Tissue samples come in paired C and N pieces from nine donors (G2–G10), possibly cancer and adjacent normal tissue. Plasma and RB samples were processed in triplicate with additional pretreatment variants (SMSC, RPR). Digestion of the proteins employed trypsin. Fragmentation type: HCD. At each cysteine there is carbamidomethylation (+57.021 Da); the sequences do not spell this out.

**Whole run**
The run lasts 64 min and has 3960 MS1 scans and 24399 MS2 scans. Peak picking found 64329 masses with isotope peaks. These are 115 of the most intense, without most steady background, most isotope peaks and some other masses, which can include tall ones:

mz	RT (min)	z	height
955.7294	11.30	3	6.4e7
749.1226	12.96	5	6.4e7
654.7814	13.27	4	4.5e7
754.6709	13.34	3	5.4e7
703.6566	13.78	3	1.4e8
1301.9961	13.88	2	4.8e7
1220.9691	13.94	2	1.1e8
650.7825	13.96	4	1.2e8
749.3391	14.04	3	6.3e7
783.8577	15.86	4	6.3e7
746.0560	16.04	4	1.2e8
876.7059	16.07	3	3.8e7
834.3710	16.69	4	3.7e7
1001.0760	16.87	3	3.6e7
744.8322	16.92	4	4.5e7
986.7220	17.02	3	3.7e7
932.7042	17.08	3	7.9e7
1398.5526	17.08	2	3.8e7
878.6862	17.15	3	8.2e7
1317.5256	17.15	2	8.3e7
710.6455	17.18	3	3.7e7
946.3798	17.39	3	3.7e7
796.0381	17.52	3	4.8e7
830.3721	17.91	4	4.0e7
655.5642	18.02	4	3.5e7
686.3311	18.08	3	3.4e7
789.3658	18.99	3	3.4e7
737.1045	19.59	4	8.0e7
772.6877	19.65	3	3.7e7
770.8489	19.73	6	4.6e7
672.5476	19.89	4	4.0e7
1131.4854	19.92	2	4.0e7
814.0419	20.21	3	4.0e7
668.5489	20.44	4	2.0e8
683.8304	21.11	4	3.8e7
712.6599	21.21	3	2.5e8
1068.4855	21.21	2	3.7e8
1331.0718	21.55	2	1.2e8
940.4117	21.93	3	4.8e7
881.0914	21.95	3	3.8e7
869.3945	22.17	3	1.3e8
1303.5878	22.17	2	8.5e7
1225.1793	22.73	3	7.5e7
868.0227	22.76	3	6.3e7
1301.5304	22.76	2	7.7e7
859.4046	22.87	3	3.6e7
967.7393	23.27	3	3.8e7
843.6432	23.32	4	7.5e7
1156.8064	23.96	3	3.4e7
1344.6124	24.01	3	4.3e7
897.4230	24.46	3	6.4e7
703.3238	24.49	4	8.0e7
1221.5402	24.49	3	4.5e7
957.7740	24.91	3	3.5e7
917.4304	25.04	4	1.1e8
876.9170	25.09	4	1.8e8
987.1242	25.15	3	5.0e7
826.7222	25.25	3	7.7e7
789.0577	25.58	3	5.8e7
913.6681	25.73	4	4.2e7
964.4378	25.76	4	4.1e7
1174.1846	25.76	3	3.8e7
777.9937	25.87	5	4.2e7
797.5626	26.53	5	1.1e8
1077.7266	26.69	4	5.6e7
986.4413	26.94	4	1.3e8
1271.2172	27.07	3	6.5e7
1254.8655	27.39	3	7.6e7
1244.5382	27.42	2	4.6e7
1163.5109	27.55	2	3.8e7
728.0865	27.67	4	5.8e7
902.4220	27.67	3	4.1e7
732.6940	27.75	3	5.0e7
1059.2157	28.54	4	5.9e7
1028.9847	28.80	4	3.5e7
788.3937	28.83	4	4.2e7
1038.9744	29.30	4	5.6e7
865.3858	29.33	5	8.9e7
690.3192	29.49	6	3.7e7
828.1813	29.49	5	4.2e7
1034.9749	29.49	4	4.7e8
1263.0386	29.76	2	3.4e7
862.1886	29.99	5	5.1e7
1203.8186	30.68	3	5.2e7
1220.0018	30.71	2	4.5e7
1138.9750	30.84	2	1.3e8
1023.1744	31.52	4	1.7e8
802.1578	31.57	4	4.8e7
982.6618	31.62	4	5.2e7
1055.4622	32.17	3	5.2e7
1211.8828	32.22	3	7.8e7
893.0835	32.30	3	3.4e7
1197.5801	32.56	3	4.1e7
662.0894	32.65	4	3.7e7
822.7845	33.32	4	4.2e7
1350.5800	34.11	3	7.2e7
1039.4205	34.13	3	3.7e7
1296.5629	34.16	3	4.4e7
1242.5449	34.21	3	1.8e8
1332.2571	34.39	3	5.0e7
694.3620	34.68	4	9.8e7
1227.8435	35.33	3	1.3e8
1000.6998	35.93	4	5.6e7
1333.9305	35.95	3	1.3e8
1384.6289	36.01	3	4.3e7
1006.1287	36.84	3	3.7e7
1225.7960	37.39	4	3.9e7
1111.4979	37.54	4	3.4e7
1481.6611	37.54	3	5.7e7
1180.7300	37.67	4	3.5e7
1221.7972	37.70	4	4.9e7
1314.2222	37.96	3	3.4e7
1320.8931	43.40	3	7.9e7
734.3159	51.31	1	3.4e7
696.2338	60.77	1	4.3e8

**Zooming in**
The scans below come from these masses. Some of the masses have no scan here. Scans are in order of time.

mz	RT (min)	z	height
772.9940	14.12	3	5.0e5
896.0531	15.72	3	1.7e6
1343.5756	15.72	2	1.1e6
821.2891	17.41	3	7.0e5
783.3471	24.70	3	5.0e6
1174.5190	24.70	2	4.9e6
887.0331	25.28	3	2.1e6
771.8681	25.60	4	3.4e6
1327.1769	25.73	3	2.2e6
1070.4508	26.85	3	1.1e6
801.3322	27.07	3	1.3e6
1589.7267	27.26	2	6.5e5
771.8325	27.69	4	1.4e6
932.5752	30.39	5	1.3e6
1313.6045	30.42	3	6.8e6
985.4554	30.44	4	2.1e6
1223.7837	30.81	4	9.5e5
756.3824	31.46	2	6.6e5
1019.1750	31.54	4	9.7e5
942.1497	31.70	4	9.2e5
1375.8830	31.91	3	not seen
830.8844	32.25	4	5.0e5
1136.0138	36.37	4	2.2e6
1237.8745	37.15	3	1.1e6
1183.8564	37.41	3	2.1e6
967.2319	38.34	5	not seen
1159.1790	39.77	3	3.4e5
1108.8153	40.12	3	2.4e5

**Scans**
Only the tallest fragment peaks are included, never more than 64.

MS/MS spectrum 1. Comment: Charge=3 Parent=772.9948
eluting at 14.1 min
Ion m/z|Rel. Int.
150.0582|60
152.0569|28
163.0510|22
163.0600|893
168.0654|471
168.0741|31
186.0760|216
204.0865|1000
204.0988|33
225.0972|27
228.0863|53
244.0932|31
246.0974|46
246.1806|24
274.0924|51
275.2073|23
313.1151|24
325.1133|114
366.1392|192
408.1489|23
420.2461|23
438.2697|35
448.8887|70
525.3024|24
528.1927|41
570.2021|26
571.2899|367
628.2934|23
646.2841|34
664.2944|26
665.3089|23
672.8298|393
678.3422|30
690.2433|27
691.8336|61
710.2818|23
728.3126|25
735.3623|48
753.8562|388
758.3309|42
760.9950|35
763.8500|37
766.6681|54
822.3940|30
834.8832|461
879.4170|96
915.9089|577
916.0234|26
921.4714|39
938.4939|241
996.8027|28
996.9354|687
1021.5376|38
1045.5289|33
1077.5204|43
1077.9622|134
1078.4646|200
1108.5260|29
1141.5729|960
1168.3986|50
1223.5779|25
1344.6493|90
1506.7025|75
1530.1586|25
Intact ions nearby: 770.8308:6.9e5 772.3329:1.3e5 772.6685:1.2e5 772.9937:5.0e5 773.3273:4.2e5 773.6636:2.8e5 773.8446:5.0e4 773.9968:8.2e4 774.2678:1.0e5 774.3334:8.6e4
Top candidate: GIN(HexNAc2Hex6)ESYKK
Posterior probability: 90%
Lower-ranked matches: none found
Ions assigned: 275.2073 [y(2)] | 438.2697 [y(3)] | 525.3024 [y(4)] | 664.2944 [b(6)] | 646.2841 [b(6)-H2O] | 168.0654 [ox HexNAc-2H2O] | 186.0760 [ox HexNAc-H2O] | 204.0865 [ox HexNAc] | 366.1392 [ox HexHexNAc] | 448.8887 [Y2^3] | 528.1927 [ox Hex2HexNAc] | 571.2899 [Y1^2] | 672.8298 [Y2^2] | 753.8562 [Y3^2] | 834.8832 [Y4^2] | 915.9089 [Y5^2] | 938.4939 [Y0] | 1141.5729 [Y1] | 1344.6493 [Y2] | 1506.7025 [Y3] | 244.0932 [internal NE]

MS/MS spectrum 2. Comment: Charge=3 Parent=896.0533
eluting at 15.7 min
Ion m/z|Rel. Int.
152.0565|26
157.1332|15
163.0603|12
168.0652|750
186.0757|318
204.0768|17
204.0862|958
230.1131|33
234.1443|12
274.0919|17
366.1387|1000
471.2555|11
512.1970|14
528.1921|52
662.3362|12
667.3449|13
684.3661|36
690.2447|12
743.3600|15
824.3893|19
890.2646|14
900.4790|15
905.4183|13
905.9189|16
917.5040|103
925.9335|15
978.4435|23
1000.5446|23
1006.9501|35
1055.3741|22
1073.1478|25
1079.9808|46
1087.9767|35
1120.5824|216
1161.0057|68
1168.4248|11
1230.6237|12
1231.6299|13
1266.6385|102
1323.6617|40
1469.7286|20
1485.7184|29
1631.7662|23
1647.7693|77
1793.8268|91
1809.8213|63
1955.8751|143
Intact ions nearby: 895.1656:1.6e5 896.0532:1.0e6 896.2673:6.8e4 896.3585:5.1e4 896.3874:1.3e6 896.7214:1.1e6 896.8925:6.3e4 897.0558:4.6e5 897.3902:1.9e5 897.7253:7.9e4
Top candidate: TQIQN(HexNAc4Hex5Fuc1)VSK
Posterior probability: 90%
Lower-ranked matches: none found
Ions assigned: 234.1443 [y(2)] | 230.1131 [b(2)] | 471.2555 [b(4)] | 684.3661 [b(6)] | 667.3449 [b(6)-NH3] | 168.0652 [ox HexNAc-2H2O] | 186.0757 [ox HexNAc-H2O] | 204.0862 [ox HexNAc] | 366.1387 [ox HexHexNAc] | 512.1970 [ox HexHexNAcFuc] | 528.1921 [ox Hex2HexNAc] | 662.3362 [Y2^2] | 743.3600 [Y3^2] | 824.3893 [Y4^2] | 905.4183 [Y5^2] | 917.5040 [Y0] | 1120.5824 [Y1] | 1266.6385 [Y1+Fuc] | 1323.6617 [Y2] | 1469.7286 [Y2+Fuc] | 1485.7184 [Y3] | 1647.7693 [Y4] | 1809.8213 [Y5] | 905.9189 [Y5^2 M+1]

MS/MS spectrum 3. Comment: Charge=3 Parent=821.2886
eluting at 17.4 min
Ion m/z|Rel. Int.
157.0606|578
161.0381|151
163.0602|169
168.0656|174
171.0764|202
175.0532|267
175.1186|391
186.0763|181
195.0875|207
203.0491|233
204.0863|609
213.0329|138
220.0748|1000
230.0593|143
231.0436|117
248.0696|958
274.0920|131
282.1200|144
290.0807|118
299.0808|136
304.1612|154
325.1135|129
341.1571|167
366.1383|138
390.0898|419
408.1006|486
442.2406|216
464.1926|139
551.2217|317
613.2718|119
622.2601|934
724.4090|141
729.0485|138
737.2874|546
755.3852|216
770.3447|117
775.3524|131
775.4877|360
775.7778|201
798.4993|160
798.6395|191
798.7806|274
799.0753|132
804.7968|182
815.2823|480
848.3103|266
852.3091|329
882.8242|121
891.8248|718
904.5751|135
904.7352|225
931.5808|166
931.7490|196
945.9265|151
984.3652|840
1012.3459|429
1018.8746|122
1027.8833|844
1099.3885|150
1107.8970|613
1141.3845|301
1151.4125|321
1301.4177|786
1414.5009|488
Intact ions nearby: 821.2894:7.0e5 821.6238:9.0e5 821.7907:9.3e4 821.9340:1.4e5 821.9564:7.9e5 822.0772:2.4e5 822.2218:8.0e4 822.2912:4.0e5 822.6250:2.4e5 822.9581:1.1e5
Top candidate: CSCSGQSSGHLCECDDASCER
Posterior probability: 99%
Lower-ranked matches: none found
Ions assigned: 175.1186 [y(1)] | 304.1612 [y(2)] | 464.1926 [y(3)] | 551.2217 [y(4)] | 622.2601 [y(5)] | 737.2874 [y(6)] | 852.3091 [y(7)] | 1012.3459 [y(8)] | 1141.3845 [y(9)] | 1301.4177 [y(10)] | 1414.5009 [y(11)] | 804.7968 [y(13)^2] | 848.3103 [y(14)^2] | 891.8248 [y(15)^2] | 984.3652 [y(17)^2] | 1027.8833 [y(18)^2] | 1107.8970 [y(19)^2] | 1151.4125 [y(20)^2] | 248.0696 [b(2)] | 408.1006 [b(3)] | 882.8242 [y(15)-H2O^2] | 1018.8746 [y(18)-H2O^2] | 1099.3885 [y(19)-NH3^2] | 230.0593 [b(2)-H2O] | 390.0898 [b(3)-H2O] | 220.0748 [a(2)] | 815.2823 [prec-H2O^3] | 195.0875 [internal GH] | 282.1200 [internal SGH] | 290.0807 [internal CE]

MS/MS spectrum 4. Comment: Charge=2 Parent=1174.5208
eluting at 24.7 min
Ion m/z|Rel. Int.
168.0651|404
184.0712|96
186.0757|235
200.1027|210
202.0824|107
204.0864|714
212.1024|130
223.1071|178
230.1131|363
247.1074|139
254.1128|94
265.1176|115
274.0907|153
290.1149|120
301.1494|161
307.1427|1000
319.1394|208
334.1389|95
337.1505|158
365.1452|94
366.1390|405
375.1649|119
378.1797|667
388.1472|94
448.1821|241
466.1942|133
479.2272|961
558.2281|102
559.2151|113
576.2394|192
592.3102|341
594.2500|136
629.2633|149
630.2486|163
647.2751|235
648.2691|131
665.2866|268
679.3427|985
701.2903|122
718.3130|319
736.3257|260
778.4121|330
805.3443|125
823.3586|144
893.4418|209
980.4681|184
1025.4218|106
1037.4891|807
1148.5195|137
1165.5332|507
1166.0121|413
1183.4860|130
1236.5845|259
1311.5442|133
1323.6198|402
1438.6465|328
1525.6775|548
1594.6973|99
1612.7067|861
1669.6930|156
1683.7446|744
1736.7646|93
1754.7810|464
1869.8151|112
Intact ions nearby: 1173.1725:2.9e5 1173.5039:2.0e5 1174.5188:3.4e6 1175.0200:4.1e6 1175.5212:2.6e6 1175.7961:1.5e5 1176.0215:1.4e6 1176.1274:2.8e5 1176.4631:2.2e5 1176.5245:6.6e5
Top candidate: GGSYTQAASSDSAQGSDVSLTACK
Posterior probability: 99%
Lower-ranked matches: none found
Ions assigned: 307.1427 [y(2)] | 378.1797 [y(3)] | 479.2272 [y(4)] | 592.3102 [y(5)] | 679.3427 [y(6)] | 778.4121 [y(7)] | 893.4418 [y(8)] | 980.4681 [y(9)] | 1037.4891 [y(10)] | 1236.5845 [y(12)] | 1323.6198 [y(13)] | 1438.6465 [y(14)] | 1525.6775 [y(15)] | 1612.7067 [y(16)] | 1683.7446 [y(17)] | 1754.7810 [y(18)] | 202.0824 [b(3)] | 365.1452 [b(4)] | 466.1942 [b(5)] | 594.2500 [b(6)] | 665.2866 [b(7)] | 736.3257 [b(8)] | 823.3586 [b(9)] | 1025.4218 [b(11)] | 1183.4860 [b(13)] | 1311.5442 [b(14)] | 1669.6930 [b(18)] | 1869.8151 [b(20)] | 290.1149 [y(2)-NH3] | 1148.5195 [y(11)-NH3] | 1594.6973 [y(16)-H2O] | 1736.7646 [y(18)-H2O] | 184.0712 [b(3)-H2O] | 448.1821 [b(5)-H2O] | 576.2394 [b(6)-H2O] | 647.2751 [b(7)-H2O] | 718.3130 [b(8)-H2O] | 805.3443 [b(9)-H2O] | 337.1505 [a(4)] | 1166.0121 [prec-NH3^2] | 200.1027 [internal QA] | 212.1024 [internal TQ-H2O] | 230.1131 [internal TQ] | 247.1074 [internal YT-H2O] | 265.1176 [internal YT] | 301.1494 [internal TQA] | 388.1472 [internal QGSD]

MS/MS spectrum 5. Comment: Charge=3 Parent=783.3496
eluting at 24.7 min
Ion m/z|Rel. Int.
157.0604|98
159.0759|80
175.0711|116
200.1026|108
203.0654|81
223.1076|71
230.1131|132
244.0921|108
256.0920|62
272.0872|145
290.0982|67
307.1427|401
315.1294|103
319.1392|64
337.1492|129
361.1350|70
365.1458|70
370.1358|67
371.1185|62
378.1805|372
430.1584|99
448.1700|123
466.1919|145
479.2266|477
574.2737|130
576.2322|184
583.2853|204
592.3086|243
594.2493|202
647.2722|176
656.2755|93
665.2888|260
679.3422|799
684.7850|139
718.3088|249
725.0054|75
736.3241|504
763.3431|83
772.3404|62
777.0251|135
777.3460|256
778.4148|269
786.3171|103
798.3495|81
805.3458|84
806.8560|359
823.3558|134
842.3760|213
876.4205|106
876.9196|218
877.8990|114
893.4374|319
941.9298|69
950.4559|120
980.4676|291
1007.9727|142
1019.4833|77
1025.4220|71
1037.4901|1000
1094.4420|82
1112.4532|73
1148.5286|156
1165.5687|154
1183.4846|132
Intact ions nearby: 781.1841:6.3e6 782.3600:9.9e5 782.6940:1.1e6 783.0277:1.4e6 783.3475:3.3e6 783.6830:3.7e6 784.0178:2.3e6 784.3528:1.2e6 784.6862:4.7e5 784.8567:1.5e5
Same neutral mass as scan 4, at another charge and at about the same time. Shared peaks include scan 4's y(3), y(4), y(5), y(6), y(7), y(8), y(9) and y(10).
Top candidate: GGSYTQAASSDSAQGSDVSLTACK
Posterior probability: 99%
Lower-ranked matches: none found
Ions assigned: 307.1427 [y(2)] | 378.1805 [y(3)] | 479.2266 [y(4)] | 592.3086 [y(5)] | 679.3422 [y(6)] | 778.4148 [y(7)] | 893.4374 [y(8)] | 980.4676 [y(9)] | 1037.4901 [y(10)] | 583.2853 [y(11)^2] | 763.3431 [y(15)^2] | 806.8560 [y(16)^2] | 842.3760 [y(17)^2] | 877.8990 [y(18)^2] | 941.9298 [y(19)^2] | 365.1458 [b(4)] | 466.1919 [b(5)] | 594.2493 [b(6)] | 665.2888 [b(7)] | 736.3241 [b(8)] | 823.3558 [b(9)] | 1025.4220 [b(11)] | 1112.4532 [b(12)] | 1183.4846 [b(13)] | 876.4205 [y(8)-NH3] | 1019.4833 [y(10)-H2O] | 1148.5286 [y(11)-NH3] | 574.2737 [y(11)-H2O^2] | 798.3495 [y(16)-NH3^2] | 576.2322 [b(6)-H2O] | 647.2722 [b(7)-H2O] | 718.3088 [b(8)-H2O] | 805.3458 [b(9)-H2O] | 1094.4420 [b(12)-H2O] | 337.1492 [a(4)] | 777.3460 [prec-H2O^3] | 157.0604 [internal SS-H2O] | 159.0759 [internal AS] | 175.0711 [internal SS] | 200.1026 [internal QA] | 203.0654 [internal SD] | 230.1131 [internal TQ] | 272.0872 [internal SSD-H2O] | 290.0982 [internal SSD] | 361.1350 [internal ASSD]

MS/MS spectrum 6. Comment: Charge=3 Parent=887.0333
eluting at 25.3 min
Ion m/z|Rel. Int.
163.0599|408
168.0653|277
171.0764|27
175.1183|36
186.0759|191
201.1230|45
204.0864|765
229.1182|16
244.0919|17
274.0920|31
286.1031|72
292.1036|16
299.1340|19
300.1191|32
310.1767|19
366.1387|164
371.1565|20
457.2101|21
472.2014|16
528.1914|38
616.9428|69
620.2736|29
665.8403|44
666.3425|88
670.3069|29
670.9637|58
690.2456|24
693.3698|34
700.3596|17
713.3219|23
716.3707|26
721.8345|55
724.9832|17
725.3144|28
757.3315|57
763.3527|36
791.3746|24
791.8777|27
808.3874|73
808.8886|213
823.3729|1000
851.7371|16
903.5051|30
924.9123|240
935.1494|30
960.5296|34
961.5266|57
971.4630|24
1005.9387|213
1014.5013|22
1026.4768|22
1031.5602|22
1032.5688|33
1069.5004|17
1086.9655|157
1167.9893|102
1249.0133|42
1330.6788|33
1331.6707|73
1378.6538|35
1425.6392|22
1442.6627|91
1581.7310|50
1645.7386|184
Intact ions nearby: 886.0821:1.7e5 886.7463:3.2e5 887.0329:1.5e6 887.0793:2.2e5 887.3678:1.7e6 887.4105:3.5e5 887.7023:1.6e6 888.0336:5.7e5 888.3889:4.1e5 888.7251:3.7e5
Top candidate: DLNETIHYM(ox)YK plus an N-glycan near 1216 Da; its composition is open
Posterior probability: 90%
Lower-ranked matches: none found
Ions assigned: 310.1767 [y(2)] | 457.2101 [y(3)] | 620.2736 [y(4)] | 757.3315 [y(5)] | 971.4630 [y(7)] | 229.1182 [b(2)] | 472.2014 [b(4)] | 201.1230 [a(2)] | 168.0653 [ox HexNAc-2H2O] | 186.0759 [ox HexNAc-H2O] | 204.0864 [ox HexNAc] | 366.1387 [ox HexHexNAc] | 528.1914 [ox Hex2HexNAc] | 616.9428 [Y2^3] | 670.9637 [Y3^3] | 721.8345 [Y0^2] | 724.9832 [Y4^3] | 823.3729 [Y1^2] | 924.9123 [Y2^2] | 1005.9387 [Y3^2] | 1086.9655 [Y4^2] | 1167.9893 [Y5^2] | 1442.6627 [Y0] | 1645.7386 [Y1] | 244.0919 [internal NE] | 725.3144 [Y4^3 M+1]

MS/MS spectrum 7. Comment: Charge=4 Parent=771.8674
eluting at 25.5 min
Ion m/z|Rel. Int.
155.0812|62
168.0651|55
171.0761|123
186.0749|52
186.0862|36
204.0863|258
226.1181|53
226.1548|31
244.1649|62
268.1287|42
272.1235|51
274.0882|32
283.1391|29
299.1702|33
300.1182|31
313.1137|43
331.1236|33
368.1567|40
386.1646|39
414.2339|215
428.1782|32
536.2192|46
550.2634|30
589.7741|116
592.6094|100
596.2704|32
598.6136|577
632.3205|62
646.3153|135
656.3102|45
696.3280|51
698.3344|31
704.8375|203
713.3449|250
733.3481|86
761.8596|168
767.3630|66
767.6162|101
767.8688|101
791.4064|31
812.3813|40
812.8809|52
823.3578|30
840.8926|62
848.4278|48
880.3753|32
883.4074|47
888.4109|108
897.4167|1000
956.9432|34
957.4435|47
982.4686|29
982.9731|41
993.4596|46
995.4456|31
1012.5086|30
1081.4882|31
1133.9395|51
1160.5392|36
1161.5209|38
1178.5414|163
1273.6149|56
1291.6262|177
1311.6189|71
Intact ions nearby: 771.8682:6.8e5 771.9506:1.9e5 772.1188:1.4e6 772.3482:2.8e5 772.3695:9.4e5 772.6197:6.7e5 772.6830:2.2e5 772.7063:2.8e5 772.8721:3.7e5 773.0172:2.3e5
Top candidate: GDTGPP(ox)GPQGLQGLP(ox)GTGGPP(ox)GENGKP(ox)GEP(ox)GPK
Posterior probability: 65%
Lower-ranked matches: something unlisted (confidence 35%)
Ions assigned: 244.1649 [y(2)] | 414.2339 [y(4)] | 713.3449 [y(7)] | 1012.5086 [y(10)] | 1311.6189 [y(13)] | 656.3102 [y(13)^2] | 704.8375 [y(14)^2] | 733.3481 [y(15)^2] | 761.8596 [y(16)^2] | 812.3813 [y(17)^2] | 840.8926 [y(18)^2] | 897.4167 [y(19)^2] | 598.6136 [y(19)^3] | 982.4686 [y(21)^2] | 331.1236 [b(4)] | 428.1782 [b(5)] | 823.3578 [b(9)] | 880.3753 [b(10)] | 993.4596 [b(11)] | 1178.5414 [b(13)] | 1291.6262 [b(14)] | 226.1548 [y(2)-H2O] | 888.4109 [y(19)-H2O^2] | 313.1137 [b(4)-H2O] | 1160.5392 [b(13)-H2O] | 1161.5209 [b(13)-NH3] | 1273.6149 [b(14)-H2O] | 767.3630 [prec-H2O^4] | 767.6162 [prec-NH3^4] | 155.0812 [internal GP] | 171.0761 [internal P(ox)G] | 186.0862 [internal QG] | 226.1181 [internal PQ] | 268.1287 [internal GPP(ox)] | 272.1235 [internal P(ox)GT] | 283.1391 [internal GPQ] | 299.1702 [internal QGL] | 300.1182 [internal P(ox)GE] | 386.1646 [internal P(ox)GTGG] | 550.2634 [internal PP(ox)GPQG] | 767.8688 [prec-NH3^4 M+1] | 812.8809 [y(17)^2 M+1] | 982.9731 [y(21)^2 M+1]

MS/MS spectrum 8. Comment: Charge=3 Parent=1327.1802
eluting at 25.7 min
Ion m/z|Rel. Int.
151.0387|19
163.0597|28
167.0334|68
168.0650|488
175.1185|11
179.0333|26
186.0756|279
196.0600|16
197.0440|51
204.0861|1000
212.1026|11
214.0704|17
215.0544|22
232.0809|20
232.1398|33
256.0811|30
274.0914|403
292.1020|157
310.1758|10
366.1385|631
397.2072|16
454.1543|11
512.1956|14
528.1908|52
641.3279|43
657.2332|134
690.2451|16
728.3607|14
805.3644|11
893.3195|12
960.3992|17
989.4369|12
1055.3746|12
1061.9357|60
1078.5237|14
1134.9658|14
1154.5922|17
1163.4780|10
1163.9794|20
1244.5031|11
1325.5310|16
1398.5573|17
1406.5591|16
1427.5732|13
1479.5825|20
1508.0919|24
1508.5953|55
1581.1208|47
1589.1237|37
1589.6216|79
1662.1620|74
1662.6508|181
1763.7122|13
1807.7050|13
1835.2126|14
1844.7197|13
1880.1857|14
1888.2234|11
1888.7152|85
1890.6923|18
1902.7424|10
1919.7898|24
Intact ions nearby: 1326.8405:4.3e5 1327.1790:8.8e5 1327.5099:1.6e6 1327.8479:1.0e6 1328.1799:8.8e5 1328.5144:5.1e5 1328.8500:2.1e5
Top candidate: NPCTSEQN(HexNAc4Hex5Fuc1NeuAc1)CTSPFSYK
Posterior probability: 90%
Lower-ranked matches: none found
Ions assigned: 310.1758 [y(2)] | 397.2072 [y(3)] | 641.3279 [y(5)] | 728.3607 [y(6)] | 989.4369 [y(8)] | 212.1026 [b(2)] | 168.0650 [ox HexNAc-2H2O] | 186.0756 [ox HexNAc-H2O] | 204.0861 [ox HexNAc] | 274.0914 [ox NeuAc-H2O] | 292.1020 [ox NeuAc] | 366.1385 [ox HexHexNAc] | 512.1956 [ox HexHexNAcFuc] | 528.1908 [ox Hex2HexNAc] | 657.2332 [ox HexHexNAcNeuAc] | 960.3992 [Y0^2] | 1061.9357 [Y1^2] | 1134.9658 [Y1+Fuc^2] | 1163.4780 [Y2^2] | 1244.5031 [Y3^2] | 1325.5310 [Y4^2] | 1406.5591 [Y5^2] | 1919.7898 [Y0] | 1163.9794 [Y2^2 M+1]

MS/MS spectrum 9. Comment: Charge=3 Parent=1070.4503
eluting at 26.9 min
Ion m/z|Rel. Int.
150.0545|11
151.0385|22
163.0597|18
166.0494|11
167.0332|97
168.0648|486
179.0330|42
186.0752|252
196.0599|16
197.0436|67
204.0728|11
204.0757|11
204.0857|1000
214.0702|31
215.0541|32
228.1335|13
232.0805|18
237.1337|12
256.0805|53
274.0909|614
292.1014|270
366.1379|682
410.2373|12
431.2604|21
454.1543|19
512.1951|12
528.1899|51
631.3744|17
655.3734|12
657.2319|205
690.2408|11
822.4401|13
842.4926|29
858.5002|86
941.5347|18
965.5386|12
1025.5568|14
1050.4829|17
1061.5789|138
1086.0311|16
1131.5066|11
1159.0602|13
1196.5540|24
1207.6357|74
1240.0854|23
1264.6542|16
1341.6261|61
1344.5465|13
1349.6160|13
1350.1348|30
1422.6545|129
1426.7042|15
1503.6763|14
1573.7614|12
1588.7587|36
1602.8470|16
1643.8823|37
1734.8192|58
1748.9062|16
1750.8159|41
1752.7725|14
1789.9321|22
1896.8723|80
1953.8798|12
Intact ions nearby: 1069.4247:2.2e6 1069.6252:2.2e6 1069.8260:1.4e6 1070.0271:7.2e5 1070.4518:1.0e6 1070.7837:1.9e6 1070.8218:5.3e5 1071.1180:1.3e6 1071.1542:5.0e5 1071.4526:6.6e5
Top candidate: N(HexNAc4Hex5Fuc1NeuAc2)LSIQVGK
Posterior probability: 90%
Lower-ranked matches: none found
Ions assigned: 431.2604 [y(4)] | 631.3744 [y(6)] | 228.1335 [b(2)] | 655.3734 [b(6)] | 410.2373 [b(4)-H2O] | 168.0648 [ox HexNAc-2H2O] | 186.0752 [ox HexNAc-H2O] | 204.0857 [ox HexNAc] | 274.0909 [ox NeuAc-H2O] | 292.1014 [ox NeuAc] | 366.1379 [ox HexHexNAc] | 512.1951 [ox HexHexNAcFuc] | 528.1899 [ox Hex2HexNAc] | 657.2319 [ox HexHexNAcNeuAc] | 858.5002 [Y0] | 1061.5789 [Y1] | 1207.6357 [Y1+Fuc] | 1264.6542 [Y2] | 1426.7042 [Y3] | 1588.7587 [Y4] | 1750.8159 [Y5]

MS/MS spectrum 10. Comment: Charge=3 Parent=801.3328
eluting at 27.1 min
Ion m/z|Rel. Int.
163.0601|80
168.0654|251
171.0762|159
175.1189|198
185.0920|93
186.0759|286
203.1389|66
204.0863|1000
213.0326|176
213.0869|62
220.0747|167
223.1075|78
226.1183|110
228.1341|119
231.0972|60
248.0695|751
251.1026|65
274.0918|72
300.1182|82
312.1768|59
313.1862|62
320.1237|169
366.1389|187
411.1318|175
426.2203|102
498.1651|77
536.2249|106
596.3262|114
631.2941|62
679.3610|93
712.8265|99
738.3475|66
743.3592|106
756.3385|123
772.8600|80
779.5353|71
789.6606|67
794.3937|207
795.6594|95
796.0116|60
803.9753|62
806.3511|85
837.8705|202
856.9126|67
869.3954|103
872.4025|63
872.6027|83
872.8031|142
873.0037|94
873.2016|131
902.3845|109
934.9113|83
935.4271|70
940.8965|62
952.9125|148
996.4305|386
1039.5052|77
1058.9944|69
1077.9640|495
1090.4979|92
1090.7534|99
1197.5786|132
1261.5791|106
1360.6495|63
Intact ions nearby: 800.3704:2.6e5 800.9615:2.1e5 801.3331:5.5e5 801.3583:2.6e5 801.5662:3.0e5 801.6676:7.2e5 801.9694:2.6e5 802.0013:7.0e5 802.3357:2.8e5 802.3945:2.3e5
Top candidate: SCYSTEYSYGTCTVM(ox)GINHR
Posterior probability: 99%
Lower-ranked matches: none found
Ions assigned: 175.1189 [y(1)] | 312.1768 [y(2)] | 426.2203 [y(3)] | 596.3262 [y(5)] | 743.3592 [y(6)] | 1261.5791 [y(11)] | 631.2941 [y(11)^2] | 712.8265 [y(12)^2] | 756.3385 [y(13)^2] | 837.8705 [y(14)^2] | 902.3845 [y(15)^2] | 952.9125 [y(16)^2] | 996.4305 [y(17)^2] | 1077.9640 [y(18)^2] | 248.0695 [b(2)] | 411.1318 [b(3)] | 498.1651 [b(4)] | 679.3610 [y(6)-CH4SO] | 1039.5052 [y(9)-CH4SO] | 1197.5786 [y(11)-CH4SO] | 1360.6495 [y(12)-CH4SO] | 220.0747 [a(2)] | 795.6594 [prec-NH3^3]

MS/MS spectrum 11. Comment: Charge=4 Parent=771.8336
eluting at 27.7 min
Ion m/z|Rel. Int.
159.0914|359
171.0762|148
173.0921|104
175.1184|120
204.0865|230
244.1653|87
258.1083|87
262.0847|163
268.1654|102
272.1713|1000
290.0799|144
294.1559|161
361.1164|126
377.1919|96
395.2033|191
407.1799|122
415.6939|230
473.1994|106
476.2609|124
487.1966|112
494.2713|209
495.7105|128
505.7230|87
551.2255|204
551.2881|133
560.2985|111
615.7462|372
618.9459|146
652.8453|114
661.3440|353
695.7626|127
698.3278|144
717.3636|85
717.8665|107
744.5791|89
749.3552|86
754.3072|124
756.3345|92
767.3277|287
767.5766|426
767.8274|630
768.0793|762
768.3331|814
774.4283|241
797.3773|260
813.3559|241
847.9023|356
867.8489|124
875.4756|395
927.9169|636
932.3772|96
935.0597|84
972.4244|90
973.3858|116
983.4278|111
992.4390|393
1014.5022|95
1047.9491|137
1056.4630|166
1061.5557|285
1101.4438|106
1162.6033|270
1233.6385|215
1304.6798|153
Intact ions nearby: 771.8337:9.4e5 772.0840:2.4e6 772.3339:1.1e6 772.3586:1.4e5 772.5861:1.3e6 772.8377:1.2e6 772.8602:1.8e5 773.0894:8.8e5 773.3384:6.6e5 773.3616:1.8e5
Top candidate: VGHTVGM(ox)DCQECTCEAATWTLTCRPK
Posterior probability: 99%
Lower-ranked matches: none found
Ions assigned: 244.1653 [y(2)] | 560.2985 [y(4)] | 661.3440 [y(5)] | 774.4283 [y(6)] | 875.4756 [y(7)] | 1061.5557 [y(8)] | 1162.6033 [y(9)] | 1233.6385 [y(10)] | 1304.6798 [y(11)] | 652.8453 [y(11)^2] | 717.3636 [y(12)^2] | 797.3773 [y(13)^2] | 847.9023 [y(14)^2] | 927.9169 [y(15)^2] | 618.9459 [y(15)^3] | 992.4390 [y(16)^2] | 1056.4630 [y(17)^2] | 294.1559 [b(3)] | 395.2033 [b(4)] | 494.2713 [b(5)] | 551.2881 [b(6)] | 698.3278 [b(7)] | 813.3559 [b(8)] | 407.1799 [b(8)^2] | 973.3858 [b(9)] | 487.1966 [b(9)^2] | 1101.4438 [b(10)] | 551.2255 [b(10)^2] | 615.7462 [b(11)^2] | 695.7626 [b(12)^2] | 983.4278 [y(16)-H2O^2] | 1047.9491 [y(17)-NH3^2] | 377.1919 [b(4)-H2O] | 476.2609 [b(5)-H2O] | 749.3552 [b(8)-CH4SO] | 767.3277 [prec-H2O^4] | 767.5766 [prec-NH3^4] | 173.0921 [internal AT] | 258.1083 [internal QE] | 262.0847 [internal CT] | 290.0799 [internal EC] | 361.1164 [internal CEA] | 159.0914 [Imm-W] | 717.8665 [y(12)^2 M+1] | 767.8274 [prec-NH3^4 M+1] | 768.0793 [prec-NH3^4 M+2] | 768.3331 [prec-NH3^4 M+3]

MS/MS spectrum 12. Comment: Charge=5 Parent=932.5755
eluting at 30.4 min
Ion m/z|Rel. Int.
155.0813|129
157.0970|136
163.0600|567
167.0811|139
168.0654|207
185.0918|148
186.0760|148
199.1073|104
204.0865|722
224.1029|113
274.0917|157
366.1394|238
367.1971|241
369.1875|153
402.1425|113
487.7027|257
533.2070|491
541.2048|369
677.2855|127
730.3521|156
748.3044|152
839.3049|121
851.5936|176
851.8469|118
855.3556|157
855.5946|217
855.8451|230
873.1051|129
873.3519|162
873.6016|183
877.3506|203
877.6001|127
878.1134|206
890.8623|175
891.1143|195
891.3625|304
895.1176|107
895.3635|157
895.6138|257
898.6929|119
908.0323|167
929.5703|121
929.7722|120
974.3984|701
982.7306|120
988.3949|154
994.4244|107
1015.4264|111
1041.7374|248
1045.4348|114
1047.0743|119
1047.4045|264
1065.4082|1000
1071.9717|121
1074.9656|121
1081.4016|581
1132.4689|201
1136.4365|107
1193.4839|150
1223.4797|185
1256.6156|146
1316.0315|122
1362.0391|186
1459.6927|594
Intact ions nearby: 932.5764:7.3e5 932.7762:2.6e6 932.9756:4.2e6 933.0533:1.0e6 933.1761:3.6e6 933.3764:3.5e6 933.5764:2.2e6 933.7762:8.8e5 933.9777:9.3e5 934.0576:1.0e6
Top candidate: RPDFCPFQCPAHSHYELCGDSCP(ox)GSCPSLSAPEGCESACR
Posterior probability: 30%
Lower-ranked matches: something unlisted (confidence 70%)
Ions assigned: 839.3049 [y(7)] | 1065.4082 [y(9)] | 533.2070 [y(9)^2] | 1136.4365 [y(10)] | 1223.4797 [y(11)] | 369.1875 [b(3)] | 1015.4264 [b(16)^2] | 677.2855 [b(16)^3] | 1071.9717 [b(17)^2] | 908.0323 [b(22)^3] | 1047.0743 [b(26)^3] | 1047.4045 [y(9)-H2O] | 402.1425 [internal GSCP]

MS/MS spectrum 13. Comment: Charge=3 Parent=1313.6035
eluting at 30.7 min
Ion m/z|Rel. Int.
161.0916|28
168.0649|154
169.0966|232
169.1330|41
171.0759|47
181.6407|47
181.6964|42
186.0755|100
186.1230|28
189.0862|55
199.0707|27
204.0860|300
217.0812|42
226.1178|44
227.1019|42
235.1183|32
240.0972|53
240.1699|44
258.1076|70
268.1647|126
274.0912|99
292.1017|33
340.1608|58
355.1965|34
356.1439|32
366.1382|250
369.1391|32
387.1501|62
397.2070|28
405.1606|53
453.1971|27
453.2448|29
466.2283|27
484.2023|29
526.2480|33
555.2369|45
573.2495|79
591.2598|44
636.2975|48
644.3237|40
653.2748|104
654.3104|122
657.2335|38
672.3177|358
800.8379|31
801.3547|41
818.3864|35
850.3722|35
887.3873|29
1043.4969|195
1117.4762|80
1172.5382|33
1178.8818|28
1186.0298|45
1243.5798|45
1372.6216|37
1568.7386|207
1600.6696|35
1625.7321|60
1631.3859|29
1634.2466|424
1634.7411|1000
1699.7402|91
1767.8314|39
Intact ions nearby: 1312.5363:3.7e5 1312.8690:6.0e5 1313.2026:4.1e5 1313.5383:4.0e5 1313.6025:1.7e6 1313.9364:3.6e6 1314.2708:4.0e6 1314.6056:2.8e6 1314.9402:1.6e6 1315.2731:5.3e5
Top candidate: STSEPAVPPEEAEPHTEPEEQVPVEAEPQNIEDEAK
Posterior probability: 90%
Lower-ranked matches: none found
Ions assigned: 591.2598 [y(5)] | 818.3864 [y(7)] | 1043.4969 [y(9)] | 1172.5382 [y(10)] | 1243.5798 [y(11)] | 1372.6216 [y(12)] | 1568.7386 [y(14)] | 1634.2466 [y(29)^2] | 1767.8314 [y(32)^2] | 189.0862 [b(2)] | 405.1606 [b(4)] | 573.2495 [b(6)] | 672.3177 [b(7)] | 1186.0298 [b(22)^2] | 801.3547 [y(7)-NH3] | 1625.7321 [y(29)-NH3^2] | 171.0759 [b(2)-H2O] | 258.1076 [b(3)-H2O] | 387.1501 [b(4)-H2O] | 484.2023 [b(5)-H2O] | 555.2369 [b(6)-H2O] | 654.3104 [b(7)-H2O] | 161.0916 [a(2)] | 644.3237 [a(7)] | 268.1647 [internal PAV] | 340.1608 [internal PQN] | 356.1439 [internal PEE] | 397.2070 [internal EPAV] | 453.1971 [internal PPEE] | 453.2448 [internal PQNI] | 526.2480 [internal PVEAE] | 653.2748 [internal PPEEAE] | 1634.7411 [y(29)^2 M+1]

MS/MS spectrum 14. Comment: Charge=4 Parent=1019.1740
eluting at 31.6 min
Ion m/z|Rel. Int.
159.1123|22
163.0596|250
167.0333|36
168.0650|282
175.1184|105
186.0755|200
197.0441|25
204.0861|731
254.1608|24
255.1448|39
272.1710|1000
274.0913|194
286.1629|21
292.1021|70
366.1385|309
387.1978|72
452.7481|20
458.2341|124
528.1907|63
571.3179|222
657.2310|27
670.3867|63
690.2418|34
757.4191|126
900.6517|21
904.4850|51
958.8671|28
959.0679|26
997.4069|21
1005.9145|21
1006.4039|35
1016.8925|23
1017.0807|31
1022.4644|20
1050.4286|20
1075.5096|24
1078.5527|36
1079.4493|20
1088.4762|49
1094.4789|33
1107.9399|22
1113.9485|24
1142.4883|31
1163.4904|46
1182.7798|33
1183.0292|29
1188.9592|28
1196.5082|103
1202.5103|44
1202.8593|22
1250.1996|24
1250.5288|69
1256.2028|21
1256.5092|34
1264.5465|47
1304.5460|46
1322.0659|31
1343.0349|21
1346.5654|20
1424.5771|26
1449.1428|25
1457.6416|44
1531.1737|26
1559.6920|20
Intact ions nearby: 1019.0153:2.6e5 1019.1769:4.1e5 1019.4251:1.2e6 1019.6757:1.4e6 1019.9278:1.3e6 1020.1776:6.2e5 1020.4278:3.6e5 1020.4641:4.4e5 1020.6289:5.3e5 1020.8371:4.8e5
Top candidate: HNNDTQHIWESDSNEFSVIADPR, glycosylated (about 1362 Da of glycan, composition uncertain)
Posterior probability: 90%
Lower-ranked matches: none found
Ions assigned: 175.1184 [y(1)] | 272.1710 [y(2)] | 387.1978 [y(3)] | 458.2341 [y(4)] | 571.3179 [y(5)] | 286.1629 [y(5)^2] | 670.3867 [y(6)] | 757.4191 [y(7)] | 904.4850 [y(8)] | 452.7481 [y(8)^2] | 254.1608 [y(2)-H2O] | 255.1448 [y(2)-NH3] | 168.0650 [ox HexNAc-2H2O] | 186.0755 [ox HexNAc-H2O] | 204.0861 [ox HexNAc] | 366.1385 [ox HexHexNAc] | 528.1907 [ox Hex2HexNAc] | 1088.4762 [Y2+Fuc^3] | 1457.6416 [Y1^2]

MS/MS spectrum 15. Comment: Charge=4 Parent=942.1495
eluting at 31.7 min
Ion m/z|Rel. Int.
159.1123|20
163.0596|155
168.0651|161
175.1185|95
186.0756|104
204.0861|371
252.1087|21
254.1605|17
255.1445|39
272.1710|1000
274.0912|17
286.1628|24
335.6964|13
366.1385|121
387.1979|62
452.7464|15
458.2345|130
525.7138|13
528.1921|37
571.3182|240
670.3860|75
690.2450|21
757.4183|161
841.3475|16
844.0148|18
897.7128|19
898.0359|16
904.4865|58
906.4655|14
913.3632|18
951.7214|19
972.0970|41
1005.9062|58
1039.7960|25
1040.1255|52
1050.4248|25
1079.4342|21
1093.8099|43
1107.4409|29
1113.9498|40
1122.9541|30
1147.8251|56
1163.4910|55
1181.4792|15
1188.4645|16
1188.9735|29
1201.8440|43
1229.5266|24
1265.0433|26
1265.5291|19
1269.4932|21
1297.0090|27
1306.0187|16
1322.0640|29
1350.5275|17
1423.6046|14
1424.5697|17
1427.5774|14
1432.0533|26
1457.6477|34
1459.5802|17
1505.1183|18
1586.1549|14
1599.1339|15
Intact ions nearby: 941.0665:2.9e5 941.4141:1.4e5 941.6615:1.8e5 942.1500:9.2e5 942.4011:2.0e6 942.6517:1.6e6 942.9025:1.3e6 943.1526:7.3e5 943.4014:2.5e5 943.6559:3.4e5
Top candidate: HNN(HexNAc2Hex4)DTQHIWESDSNEFSVIADPR
Posterior probability: 90%
Lower-ranked matches: none found
Ions assigned: 175.1185 [y(1)] | 272.1710 [y(2)] | 387.1979 [y(3)] | 458.2345 [y(4)] | 571.3182 [y(5)] | 286.1628 [y(5)^2] | 670.3860 [y(6)] | 335.6964 [y(6)^2] | 757.4183 [y(7)] | 904.4865 [y(8)] | 452.7464 [y(8)^2] | 252.1087 [b(2)] | 254.1605 [y(2)-H2O] | 255.1445 [y(2)-NH3] | 168.0651 [ox HexNAc-2H2O] | 186.0756 [ox HexNAc-H2O] | 204.0861 [ox HexNAc] | 366.1385 [ox HexHexNAc] | 528.1921 [ox Hex2HexNAc] | 972.0970 [Y1^3] | 1039.7960 [Y2^3] | 1093.8099 [Y3^3] | 1147.8251 [Y4^3] | 1201.8440 [Y5^3] | 1457.6477 [Y1^2] | 1040.1255 [Y2^3 M+1]

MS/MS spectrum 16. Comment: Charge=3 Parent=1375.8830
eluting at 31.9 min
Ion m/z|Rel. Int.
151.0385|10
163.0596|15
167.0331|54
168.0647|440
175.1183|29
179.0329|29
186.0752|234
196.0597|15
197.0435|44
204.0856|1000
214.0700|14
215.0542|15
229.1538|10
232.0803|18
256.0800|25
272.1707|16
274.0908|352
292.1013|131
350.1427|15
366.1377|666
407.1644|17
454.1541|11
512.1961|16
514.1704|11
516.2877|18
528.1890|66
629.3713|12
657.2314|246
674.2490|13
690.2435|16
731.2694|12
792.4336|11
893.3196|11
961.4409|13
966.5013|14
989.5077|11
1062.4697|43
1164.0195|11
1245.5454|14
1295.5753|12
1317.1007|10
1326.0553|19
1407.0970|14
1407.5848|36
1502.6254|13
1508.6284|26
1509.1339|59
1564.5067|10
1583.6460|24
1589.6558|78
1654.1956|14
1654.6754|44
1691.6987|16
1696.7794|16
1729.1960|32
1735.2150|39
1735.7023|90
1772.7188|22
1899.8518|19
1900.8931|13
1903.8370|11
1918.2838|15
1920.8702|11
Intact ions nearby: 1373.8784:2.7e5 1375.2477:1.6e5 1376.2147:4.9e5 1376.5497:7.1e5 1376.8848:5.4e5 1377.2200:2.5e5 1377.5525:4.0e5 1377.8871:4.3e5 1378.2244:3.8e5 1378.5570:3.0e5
Top candidate: QNQCFYNSSYLNVQR plus an N-glycan near 2205 Da; its composition is open
Posterior probability: 90%
Lower-ranked matches: none found
Ions assigned: 175.1183 [y(1)] | 516.2877 [y(4)] | 629.3713 [y(5)] | 792.4336 [y(6)] | 966.5013 [y(8)] | 514.1704 [b(4)-NH3] | 168.0647 [ox HexNAc-2H2O] | 186.0752 [ox HexNAc-H2O] | 204.0856 [ox HexNAc] | 274.0908 [ox NeuAc-H2O] | 292.1013 [ox NeuAc] | 366.1377 [ox HexHexNAc] | 528.1890 [ox Hex2HexNAc] | 657.2314 [ox HexHexNAcNeuAc] | 1062.4697 [Y1^2] | 1164.0195 [Y2^2] | 1326.0553 [Y4^2] | 1407.0970 [Y5^2] | 1920.8702 [Y0]

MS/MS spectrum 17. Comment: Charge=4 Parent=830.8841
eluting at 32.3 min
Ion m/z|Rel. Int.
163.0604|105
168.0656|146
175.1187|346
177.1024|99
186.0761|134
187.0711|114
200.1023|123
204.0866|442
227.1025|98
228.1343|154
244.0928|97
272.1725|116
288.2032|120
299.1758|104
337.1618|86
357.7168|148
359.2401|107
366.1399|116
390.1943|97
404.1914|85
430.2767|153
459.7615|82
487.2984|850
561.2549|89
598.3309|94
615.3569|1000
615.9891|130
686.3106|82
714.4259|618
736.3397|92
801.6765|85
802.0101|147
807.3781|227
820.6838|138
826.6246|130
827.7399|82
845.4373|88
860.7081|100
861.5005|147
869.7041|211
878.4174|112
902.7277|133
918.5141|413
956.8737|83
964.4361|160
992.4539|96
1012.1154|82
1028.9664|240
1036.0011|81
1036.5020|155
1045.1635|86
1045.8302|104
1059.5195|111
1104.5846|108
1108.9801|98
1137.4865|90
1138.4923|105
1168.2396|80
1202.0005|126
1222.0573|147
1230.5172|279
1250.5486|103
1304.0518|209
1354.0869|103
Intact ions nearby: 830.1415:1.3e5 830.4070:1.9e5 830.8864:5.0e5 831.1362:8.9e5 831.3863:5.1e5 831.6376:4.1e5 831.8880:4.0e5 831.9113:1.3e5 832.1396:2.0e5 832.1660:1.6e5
Top candidate: AQHGDGLGAAGGEEPAHICVECGEGFVQGAALR
Posterior probability: 99%
Lower-ranked matches: none found
Ions assigned: 175.1187 [y(1)] | 288.2032 [y(2)] | 359.2401 [y(3)] | 430.2767 [y(4)] | 487.2984 [y(5)] | 615.3569 [y(6)] | 714.4259 [y(7)] | 357.7168 [y(7)^2] | 861.5005 [y(8)] | 918.5141 [y(9)] | 459.7615 [y(9)^2] | 1104.5846 [y(11)] | 1036.0011 [y(19)^2] | 1222.0573 [y(23)^2] | 200.1023 [b(2)] | 337.1618 [b(3)] | 736.3397 [b(8)] | 807.3781 [b(9)] | 404.1914 [b(9)^2] | 878.4174 [b(10)] | 992.4539 [b(12)] | 561.2549 [b(13)^2] | 1250.5486 [b(14)] | 964.4361 [b(20)^2] | 1028.9664 [b(21)^2] | 686.3106 [b(21)^3] | 1108.9801 [b(22)^2] | 1137.4865 [b(23)^2] | 1202.0005 [b(24)^2] | 801.6765 [b(24)^3] | 1230.5172 [b(25)^2] | 820.6838 [b(25)^3] | 1304.0518 [b(26)^2] | 869.7041 [b(26)^3] | 902.7277 [b(27)^3] | 598.3309 [y(6)-NH3] | 826.6246 [prec-NH3^4] | 187.0711 [internal GE] | 227.1025 [internal EP] | 228.1343 [internal VQ] | 244.0928 [internal GGE] | 802.0101 [b(24)^3 M+1] | 1036.5020 [y(19)^2 M+1]

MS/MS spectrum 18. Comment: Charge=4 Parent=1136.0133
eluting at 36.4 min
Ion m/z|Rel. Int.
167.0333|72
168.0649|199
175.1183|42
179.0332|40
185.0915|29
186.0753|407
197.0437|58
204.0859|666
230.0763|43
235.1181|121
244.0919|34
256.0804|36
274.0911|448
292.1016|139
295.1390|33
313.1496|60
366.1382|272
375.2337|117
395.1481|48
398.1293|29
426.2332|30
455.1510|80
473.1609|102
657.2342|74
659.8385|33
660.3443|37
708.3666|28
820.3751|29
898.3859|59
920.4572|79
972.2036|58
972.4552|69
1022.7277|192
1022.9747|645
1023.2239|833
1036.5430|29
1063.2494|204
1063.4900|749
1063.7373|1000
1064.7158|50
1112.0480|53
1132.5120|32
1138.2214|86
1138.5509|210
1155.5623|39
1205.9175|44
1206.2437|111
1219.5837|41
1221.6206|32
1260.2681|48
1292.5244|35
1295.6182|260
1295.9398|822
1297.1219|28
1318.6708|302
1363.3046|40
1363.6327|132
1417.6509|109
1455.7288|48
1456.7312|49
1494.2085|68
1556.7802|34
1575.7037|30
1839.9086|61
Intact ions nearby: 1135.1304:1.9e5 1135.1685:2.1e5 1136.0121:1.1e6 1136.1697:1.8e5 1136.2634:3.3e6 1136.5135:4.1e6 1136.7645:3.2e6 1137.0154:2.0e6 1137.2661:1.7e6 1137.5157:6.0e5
Top candidate: GGDGGEPSQLPHCPSVSPSAQPWTHPGQSQLFADLSR plus O-linked sugar of composition HexNAc1Hex1NeuAc1 (+656.228 Da), site not determined
Posterior probability: 90%
Lower-ranked matches: none found
Ions assigned: 175.1183 [y(1)] | 375.2337 [y(3)] | 708.3666 [y(6)] | 1036.5430 [y(9)] | 1221.6206 [y(11)] | 1318.6708 [y(12)] | 659.8385 [y(12)^2] | 1455.7288 [y(13)] | 1556.7802 [y(14)] | 1839.9086 [y(16)] | 920.4572 [y(16)^2] | 1112.0480 [y(20)^2] | 1155.5623 [y(21)^2] | 1494.2085 [y(27)^2] | 1138.2214 [y(31)^3] | 230.0763 [b(3)] | 473.1609 [b(6)] | 898.3859 [b(10)] | 1292.5244 [b(13)] | 455.1510 [b(6)-H2O] | 168.0649 [ox HexNAc-2H2O] | 186.0753 [ox HexNAc-H2O] | 204.0859 [ox HexNAc] | 274.0911 [ox NeuAc-H2O] | 292.1016 [ox NeuAc] | 366.1382 [ox HexHexNAc] | 657.2342 [ox HexHexNAcNeuAc] | 1022.7277 [Y1^4] | 1363.3046 [Y1^3] | 185.0915 [internal PS] | 235.1181 [internal PH] | 244.0919 [internal GGE] | 295.1390 [internal PSQ-H2O] | 313.1496 [internal PSQ] | 395.1481 [internal PHC] | 426.2332 [internal PSQL] | 660.3443 [internal PSQLPH] | 1022.9747 [Y1^4 M+1] | 1023.2239 [Y1^4 M+2] | 1138.5509 [y(31)^3 M+1] | 1363.6327 [Y1^3 M+1] | 1456.7312 [y(13) M+1]

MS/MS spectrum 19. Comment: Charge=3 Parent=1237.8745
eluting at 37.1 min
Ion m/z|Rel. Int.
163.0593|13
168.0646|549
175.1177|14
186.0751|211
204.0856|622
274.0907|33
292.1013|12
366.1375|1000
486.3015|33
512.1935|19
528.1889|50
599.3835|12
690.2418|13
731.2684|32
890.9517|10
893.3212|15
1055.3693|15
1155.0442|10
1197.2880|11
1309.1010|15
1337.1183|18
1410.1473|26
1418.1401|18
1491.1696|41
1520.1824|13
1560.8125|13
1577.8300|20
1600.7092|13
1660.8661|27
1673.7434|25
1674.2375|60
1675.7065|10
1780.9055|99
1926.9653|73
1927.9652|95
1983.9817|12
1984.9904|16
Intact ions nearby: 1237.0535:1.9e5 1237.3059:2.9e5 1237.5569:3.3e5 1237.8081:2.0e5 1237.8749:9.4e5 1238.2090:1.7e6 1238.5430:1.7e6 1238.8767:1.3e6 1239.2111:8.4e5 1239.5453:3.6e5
Top candidate: unassigned

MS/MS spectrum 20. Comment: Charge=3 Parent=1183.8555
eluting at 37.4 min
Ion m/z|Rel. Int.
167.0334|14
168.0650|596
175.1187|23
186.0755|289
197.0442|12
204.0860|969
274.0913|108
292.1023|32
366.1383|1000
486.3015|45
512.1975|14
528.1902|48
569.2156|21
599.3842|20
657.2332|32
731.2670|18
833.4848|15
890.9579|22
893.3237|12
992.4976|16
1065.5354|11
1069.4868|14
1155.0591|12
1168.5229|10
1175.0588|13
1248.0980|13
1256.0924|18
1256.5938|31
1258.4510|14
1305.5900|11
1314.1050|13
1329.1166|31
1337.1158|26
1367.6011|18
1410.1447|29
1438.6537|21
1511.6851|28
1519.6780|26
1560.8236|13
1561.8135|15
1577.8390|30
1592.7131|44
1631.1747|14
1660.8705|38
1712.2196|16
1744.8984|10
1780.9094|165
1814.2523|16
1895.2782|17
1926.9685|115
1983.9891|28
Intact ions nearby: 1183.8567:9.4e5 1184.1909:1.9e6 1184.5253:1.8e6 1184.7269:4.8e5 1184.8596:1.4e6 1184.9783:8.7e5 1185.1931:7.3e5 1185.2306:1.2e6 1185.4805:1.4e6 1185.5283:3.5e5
Top candidate: unknown

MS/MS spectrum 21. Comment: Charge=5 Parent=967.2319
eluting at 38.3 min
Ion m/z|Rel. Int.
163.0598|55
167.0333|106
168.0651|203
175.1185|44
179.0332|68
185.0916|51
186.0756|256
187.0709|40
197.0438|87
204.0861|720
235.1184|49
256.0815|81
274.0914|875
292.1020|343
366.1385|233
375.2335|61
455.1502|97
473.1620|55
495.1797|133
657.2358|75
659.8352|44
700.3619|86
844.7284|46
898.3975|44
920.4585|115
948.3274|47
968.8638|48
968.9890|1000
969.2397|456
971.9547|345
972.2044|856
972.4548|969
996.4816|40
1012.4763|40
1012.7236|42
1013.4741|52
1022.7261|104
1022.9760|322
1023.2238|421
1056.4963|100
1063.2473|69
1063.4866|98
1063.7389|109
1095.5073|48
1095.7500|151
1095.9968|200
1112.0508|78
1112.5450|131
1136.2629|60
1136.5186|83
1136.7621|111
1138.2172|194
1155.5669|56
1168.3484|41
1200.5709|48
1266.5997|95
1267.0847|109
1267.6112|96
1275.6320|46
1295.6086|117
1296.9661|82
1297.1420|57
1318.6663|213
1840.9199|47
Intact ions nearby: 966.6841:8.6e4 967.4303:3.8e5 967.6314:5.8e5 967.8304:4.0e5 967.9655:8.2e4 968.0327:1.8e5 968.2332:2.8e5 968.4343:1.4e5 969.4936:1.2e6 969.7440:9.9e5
Top candidate: unassigned

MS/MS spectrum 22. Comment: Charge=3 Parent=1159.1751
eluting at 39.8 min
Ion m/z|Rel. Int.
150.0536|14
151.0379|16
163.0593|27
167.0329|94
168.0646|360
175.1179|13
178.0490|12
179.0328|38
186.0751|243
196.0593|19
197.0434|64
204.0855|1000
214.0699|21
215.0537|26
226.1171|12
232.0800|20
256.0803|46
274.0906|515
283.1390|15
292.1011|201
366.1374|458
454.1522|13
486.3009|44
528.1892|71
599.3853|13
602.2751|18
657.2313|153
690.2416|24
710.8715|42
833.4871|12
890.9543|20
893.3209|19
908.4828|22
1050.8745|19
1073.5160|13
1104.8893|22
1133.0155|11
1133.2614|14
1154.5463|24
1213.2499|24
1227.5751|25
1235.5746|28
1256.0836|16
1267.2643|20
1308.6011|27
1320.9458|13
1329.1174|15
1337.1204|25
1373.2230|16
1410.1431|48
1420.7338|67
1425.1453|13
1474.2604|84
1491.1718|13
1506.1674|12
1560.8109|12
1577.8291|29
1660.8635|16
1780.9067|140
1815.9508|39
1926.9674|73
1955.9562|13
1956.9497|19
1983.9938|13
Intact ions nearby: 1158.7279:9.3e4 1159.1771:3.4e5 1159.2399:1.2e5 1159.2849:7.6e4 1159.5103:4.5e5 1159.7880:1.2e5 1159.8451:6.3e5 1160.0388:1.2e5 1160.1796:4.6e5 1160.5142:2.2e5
Top candidate: unknown

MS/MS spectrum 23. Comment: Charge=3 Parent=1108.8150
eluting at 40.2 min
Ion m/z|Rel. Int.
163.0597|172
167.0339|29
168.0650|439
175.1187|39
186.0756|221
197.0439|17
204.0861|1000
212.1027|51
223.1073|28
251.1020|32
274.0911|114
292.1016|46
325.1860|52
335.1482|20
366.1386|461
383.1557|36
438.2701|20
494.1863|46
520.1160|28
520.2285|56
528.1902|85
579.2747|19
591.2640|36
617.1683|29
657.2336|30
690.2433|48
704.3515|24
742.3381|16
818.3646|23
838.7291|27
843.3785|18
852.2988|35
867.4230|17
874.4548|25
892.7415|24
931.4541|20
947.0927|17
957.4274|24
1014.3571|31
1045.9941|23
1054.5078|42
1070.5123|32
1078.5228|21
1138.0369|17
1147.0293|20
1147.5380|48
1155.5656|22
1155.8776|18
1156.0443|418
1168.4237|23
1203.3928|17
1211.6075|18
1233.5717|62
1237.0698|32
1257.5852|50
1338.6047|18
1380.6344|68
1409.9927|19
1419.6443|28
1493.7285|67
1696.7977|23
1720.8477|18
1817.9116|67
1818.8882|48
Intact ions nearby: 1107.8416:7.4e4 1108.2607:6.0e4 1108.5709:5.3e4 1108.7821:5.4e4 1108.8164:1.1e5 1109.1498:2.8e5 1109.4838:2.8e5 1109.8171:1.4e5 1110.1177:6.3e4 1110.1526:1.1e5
Top candidate: YSDQPNILFYLNTYSNR, glycosylated (about 1216 Da of glycan, composition uncertain)
Posterior probability: 90%
Lower-ranked matches: none found
Ions assigned: 175.1187 [y(1)] | 867.4230 [y(7)] | 251.1020 [b(2)] | 494.1863 [b(4)] | 818.3646 [b(7)] | 931.4541 [b(8)] | 1078.5228 [b(9)] | 223.1073 [a(2)] | 168.0650 [ox HexNAc-2H2O] | 186.0756 [ox HexNAc-H2O] | 204.0861 [ox HexNAc] | 366.1386 [ox HexHexNAc] | 528.1902 [ox Hex2HexNAc] | 838.7291 [Y2^3] | 892.7415 [Y3^3] | 1054.5078 [Y0^2] | 1156.0443 [Y1^2] | 1257.5852 [Y2^2] | 1338.6047 [Y3^2] | 1419.6443 [Y4^2] | 212.1027 [internal PN] | 325.1860 [internal PNI] | 438.2701 [internal PNIL]

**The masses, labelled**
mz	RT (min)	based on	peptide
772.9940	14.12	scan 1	GIN(HexNAc2Hex6)ESYKK
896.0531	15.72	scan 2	TQIQN(HexNAc4Hex5Fuc1)VSK
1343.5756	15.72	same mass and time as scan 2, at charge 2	TQIQN(HexNAc4Hex5Fuc1)VSK
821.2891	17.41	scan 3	CSCSGQSSGHLCECDDASCER
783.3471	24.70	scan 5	GGSYTQAASSDSAQGSDVSLTACK
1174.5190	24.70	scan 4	GGSYTQAASSDSAQGSDVSLTACK
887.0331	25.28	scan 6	DLNETIHYM(ox)YK plus an N-glycan near 1216 Da; its composition is open
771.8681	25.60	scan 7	GDTGPP(ox)GPQGLQGLP(ox)GTGGPP(ox)GENGKP(ox)GEP(ox)GPK (uncertain)
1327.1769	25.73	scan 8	NPCTSEQN(HexNAc4Hex5Fuc1NeuAc1)CTSPFSYK
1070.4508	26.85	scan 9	N(HexNAc4Hex5Fuc1NeuAc2)LSIQVGK
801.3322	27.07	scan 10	SCYSTEYSYGTCTVM(ox)GINHR
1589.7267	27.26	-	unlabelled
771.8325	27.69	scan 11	VGHTVGM(ox)DCQECTCEAATWTLTCRPK
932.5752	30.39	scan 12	RPDFCPFQCPAHSHYELCGDSCP(ox)GSCPSLSAPEGCESACR (only a guess)
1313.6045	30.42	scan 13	STSEPAVPPEEAEPHTEPEEQVPVEAEPQNIEDEAK
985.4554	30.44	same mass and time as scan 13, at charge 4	STSEPAVPPEEAEPHTEPEEQVPVEAEPQNIEDEAK
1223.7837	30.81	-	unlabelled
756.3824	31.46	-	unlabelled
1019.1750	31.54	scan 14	HNNDTQHIWESDSNEFSVIADPR carrying about 1362 Da of N-glycan of unsettled composition
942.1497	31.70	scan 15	HNN(HexNAc2Hex4)DTQHIWESDSNEFSVIADPR
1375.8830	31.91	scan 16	QNQCFYNSSYLNVQR carrying about 2205 Da of N-glycan of unsettled composition
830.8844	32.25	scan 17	AQHGDGLGAAGGEEPAHICVECGEGFVQGAALR
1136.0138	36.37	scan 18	GGDGGEPSQLPHCPSVSPSAQPWTHPGQSQLFADLSR with O-linked sugar of composition HexNAc1Hex1NeuAc1 (+656.228 Da) (unlocalised)
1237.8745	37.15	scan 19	unlabelled
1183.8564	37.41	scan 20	unlabelled
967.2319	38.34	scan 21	unlabelled
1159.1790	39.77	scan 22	unlabelled
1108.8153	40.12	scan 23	YSDQPNILFYLNTYSNR, glycosylated (about 1216 Da of glycan, composition uncertain)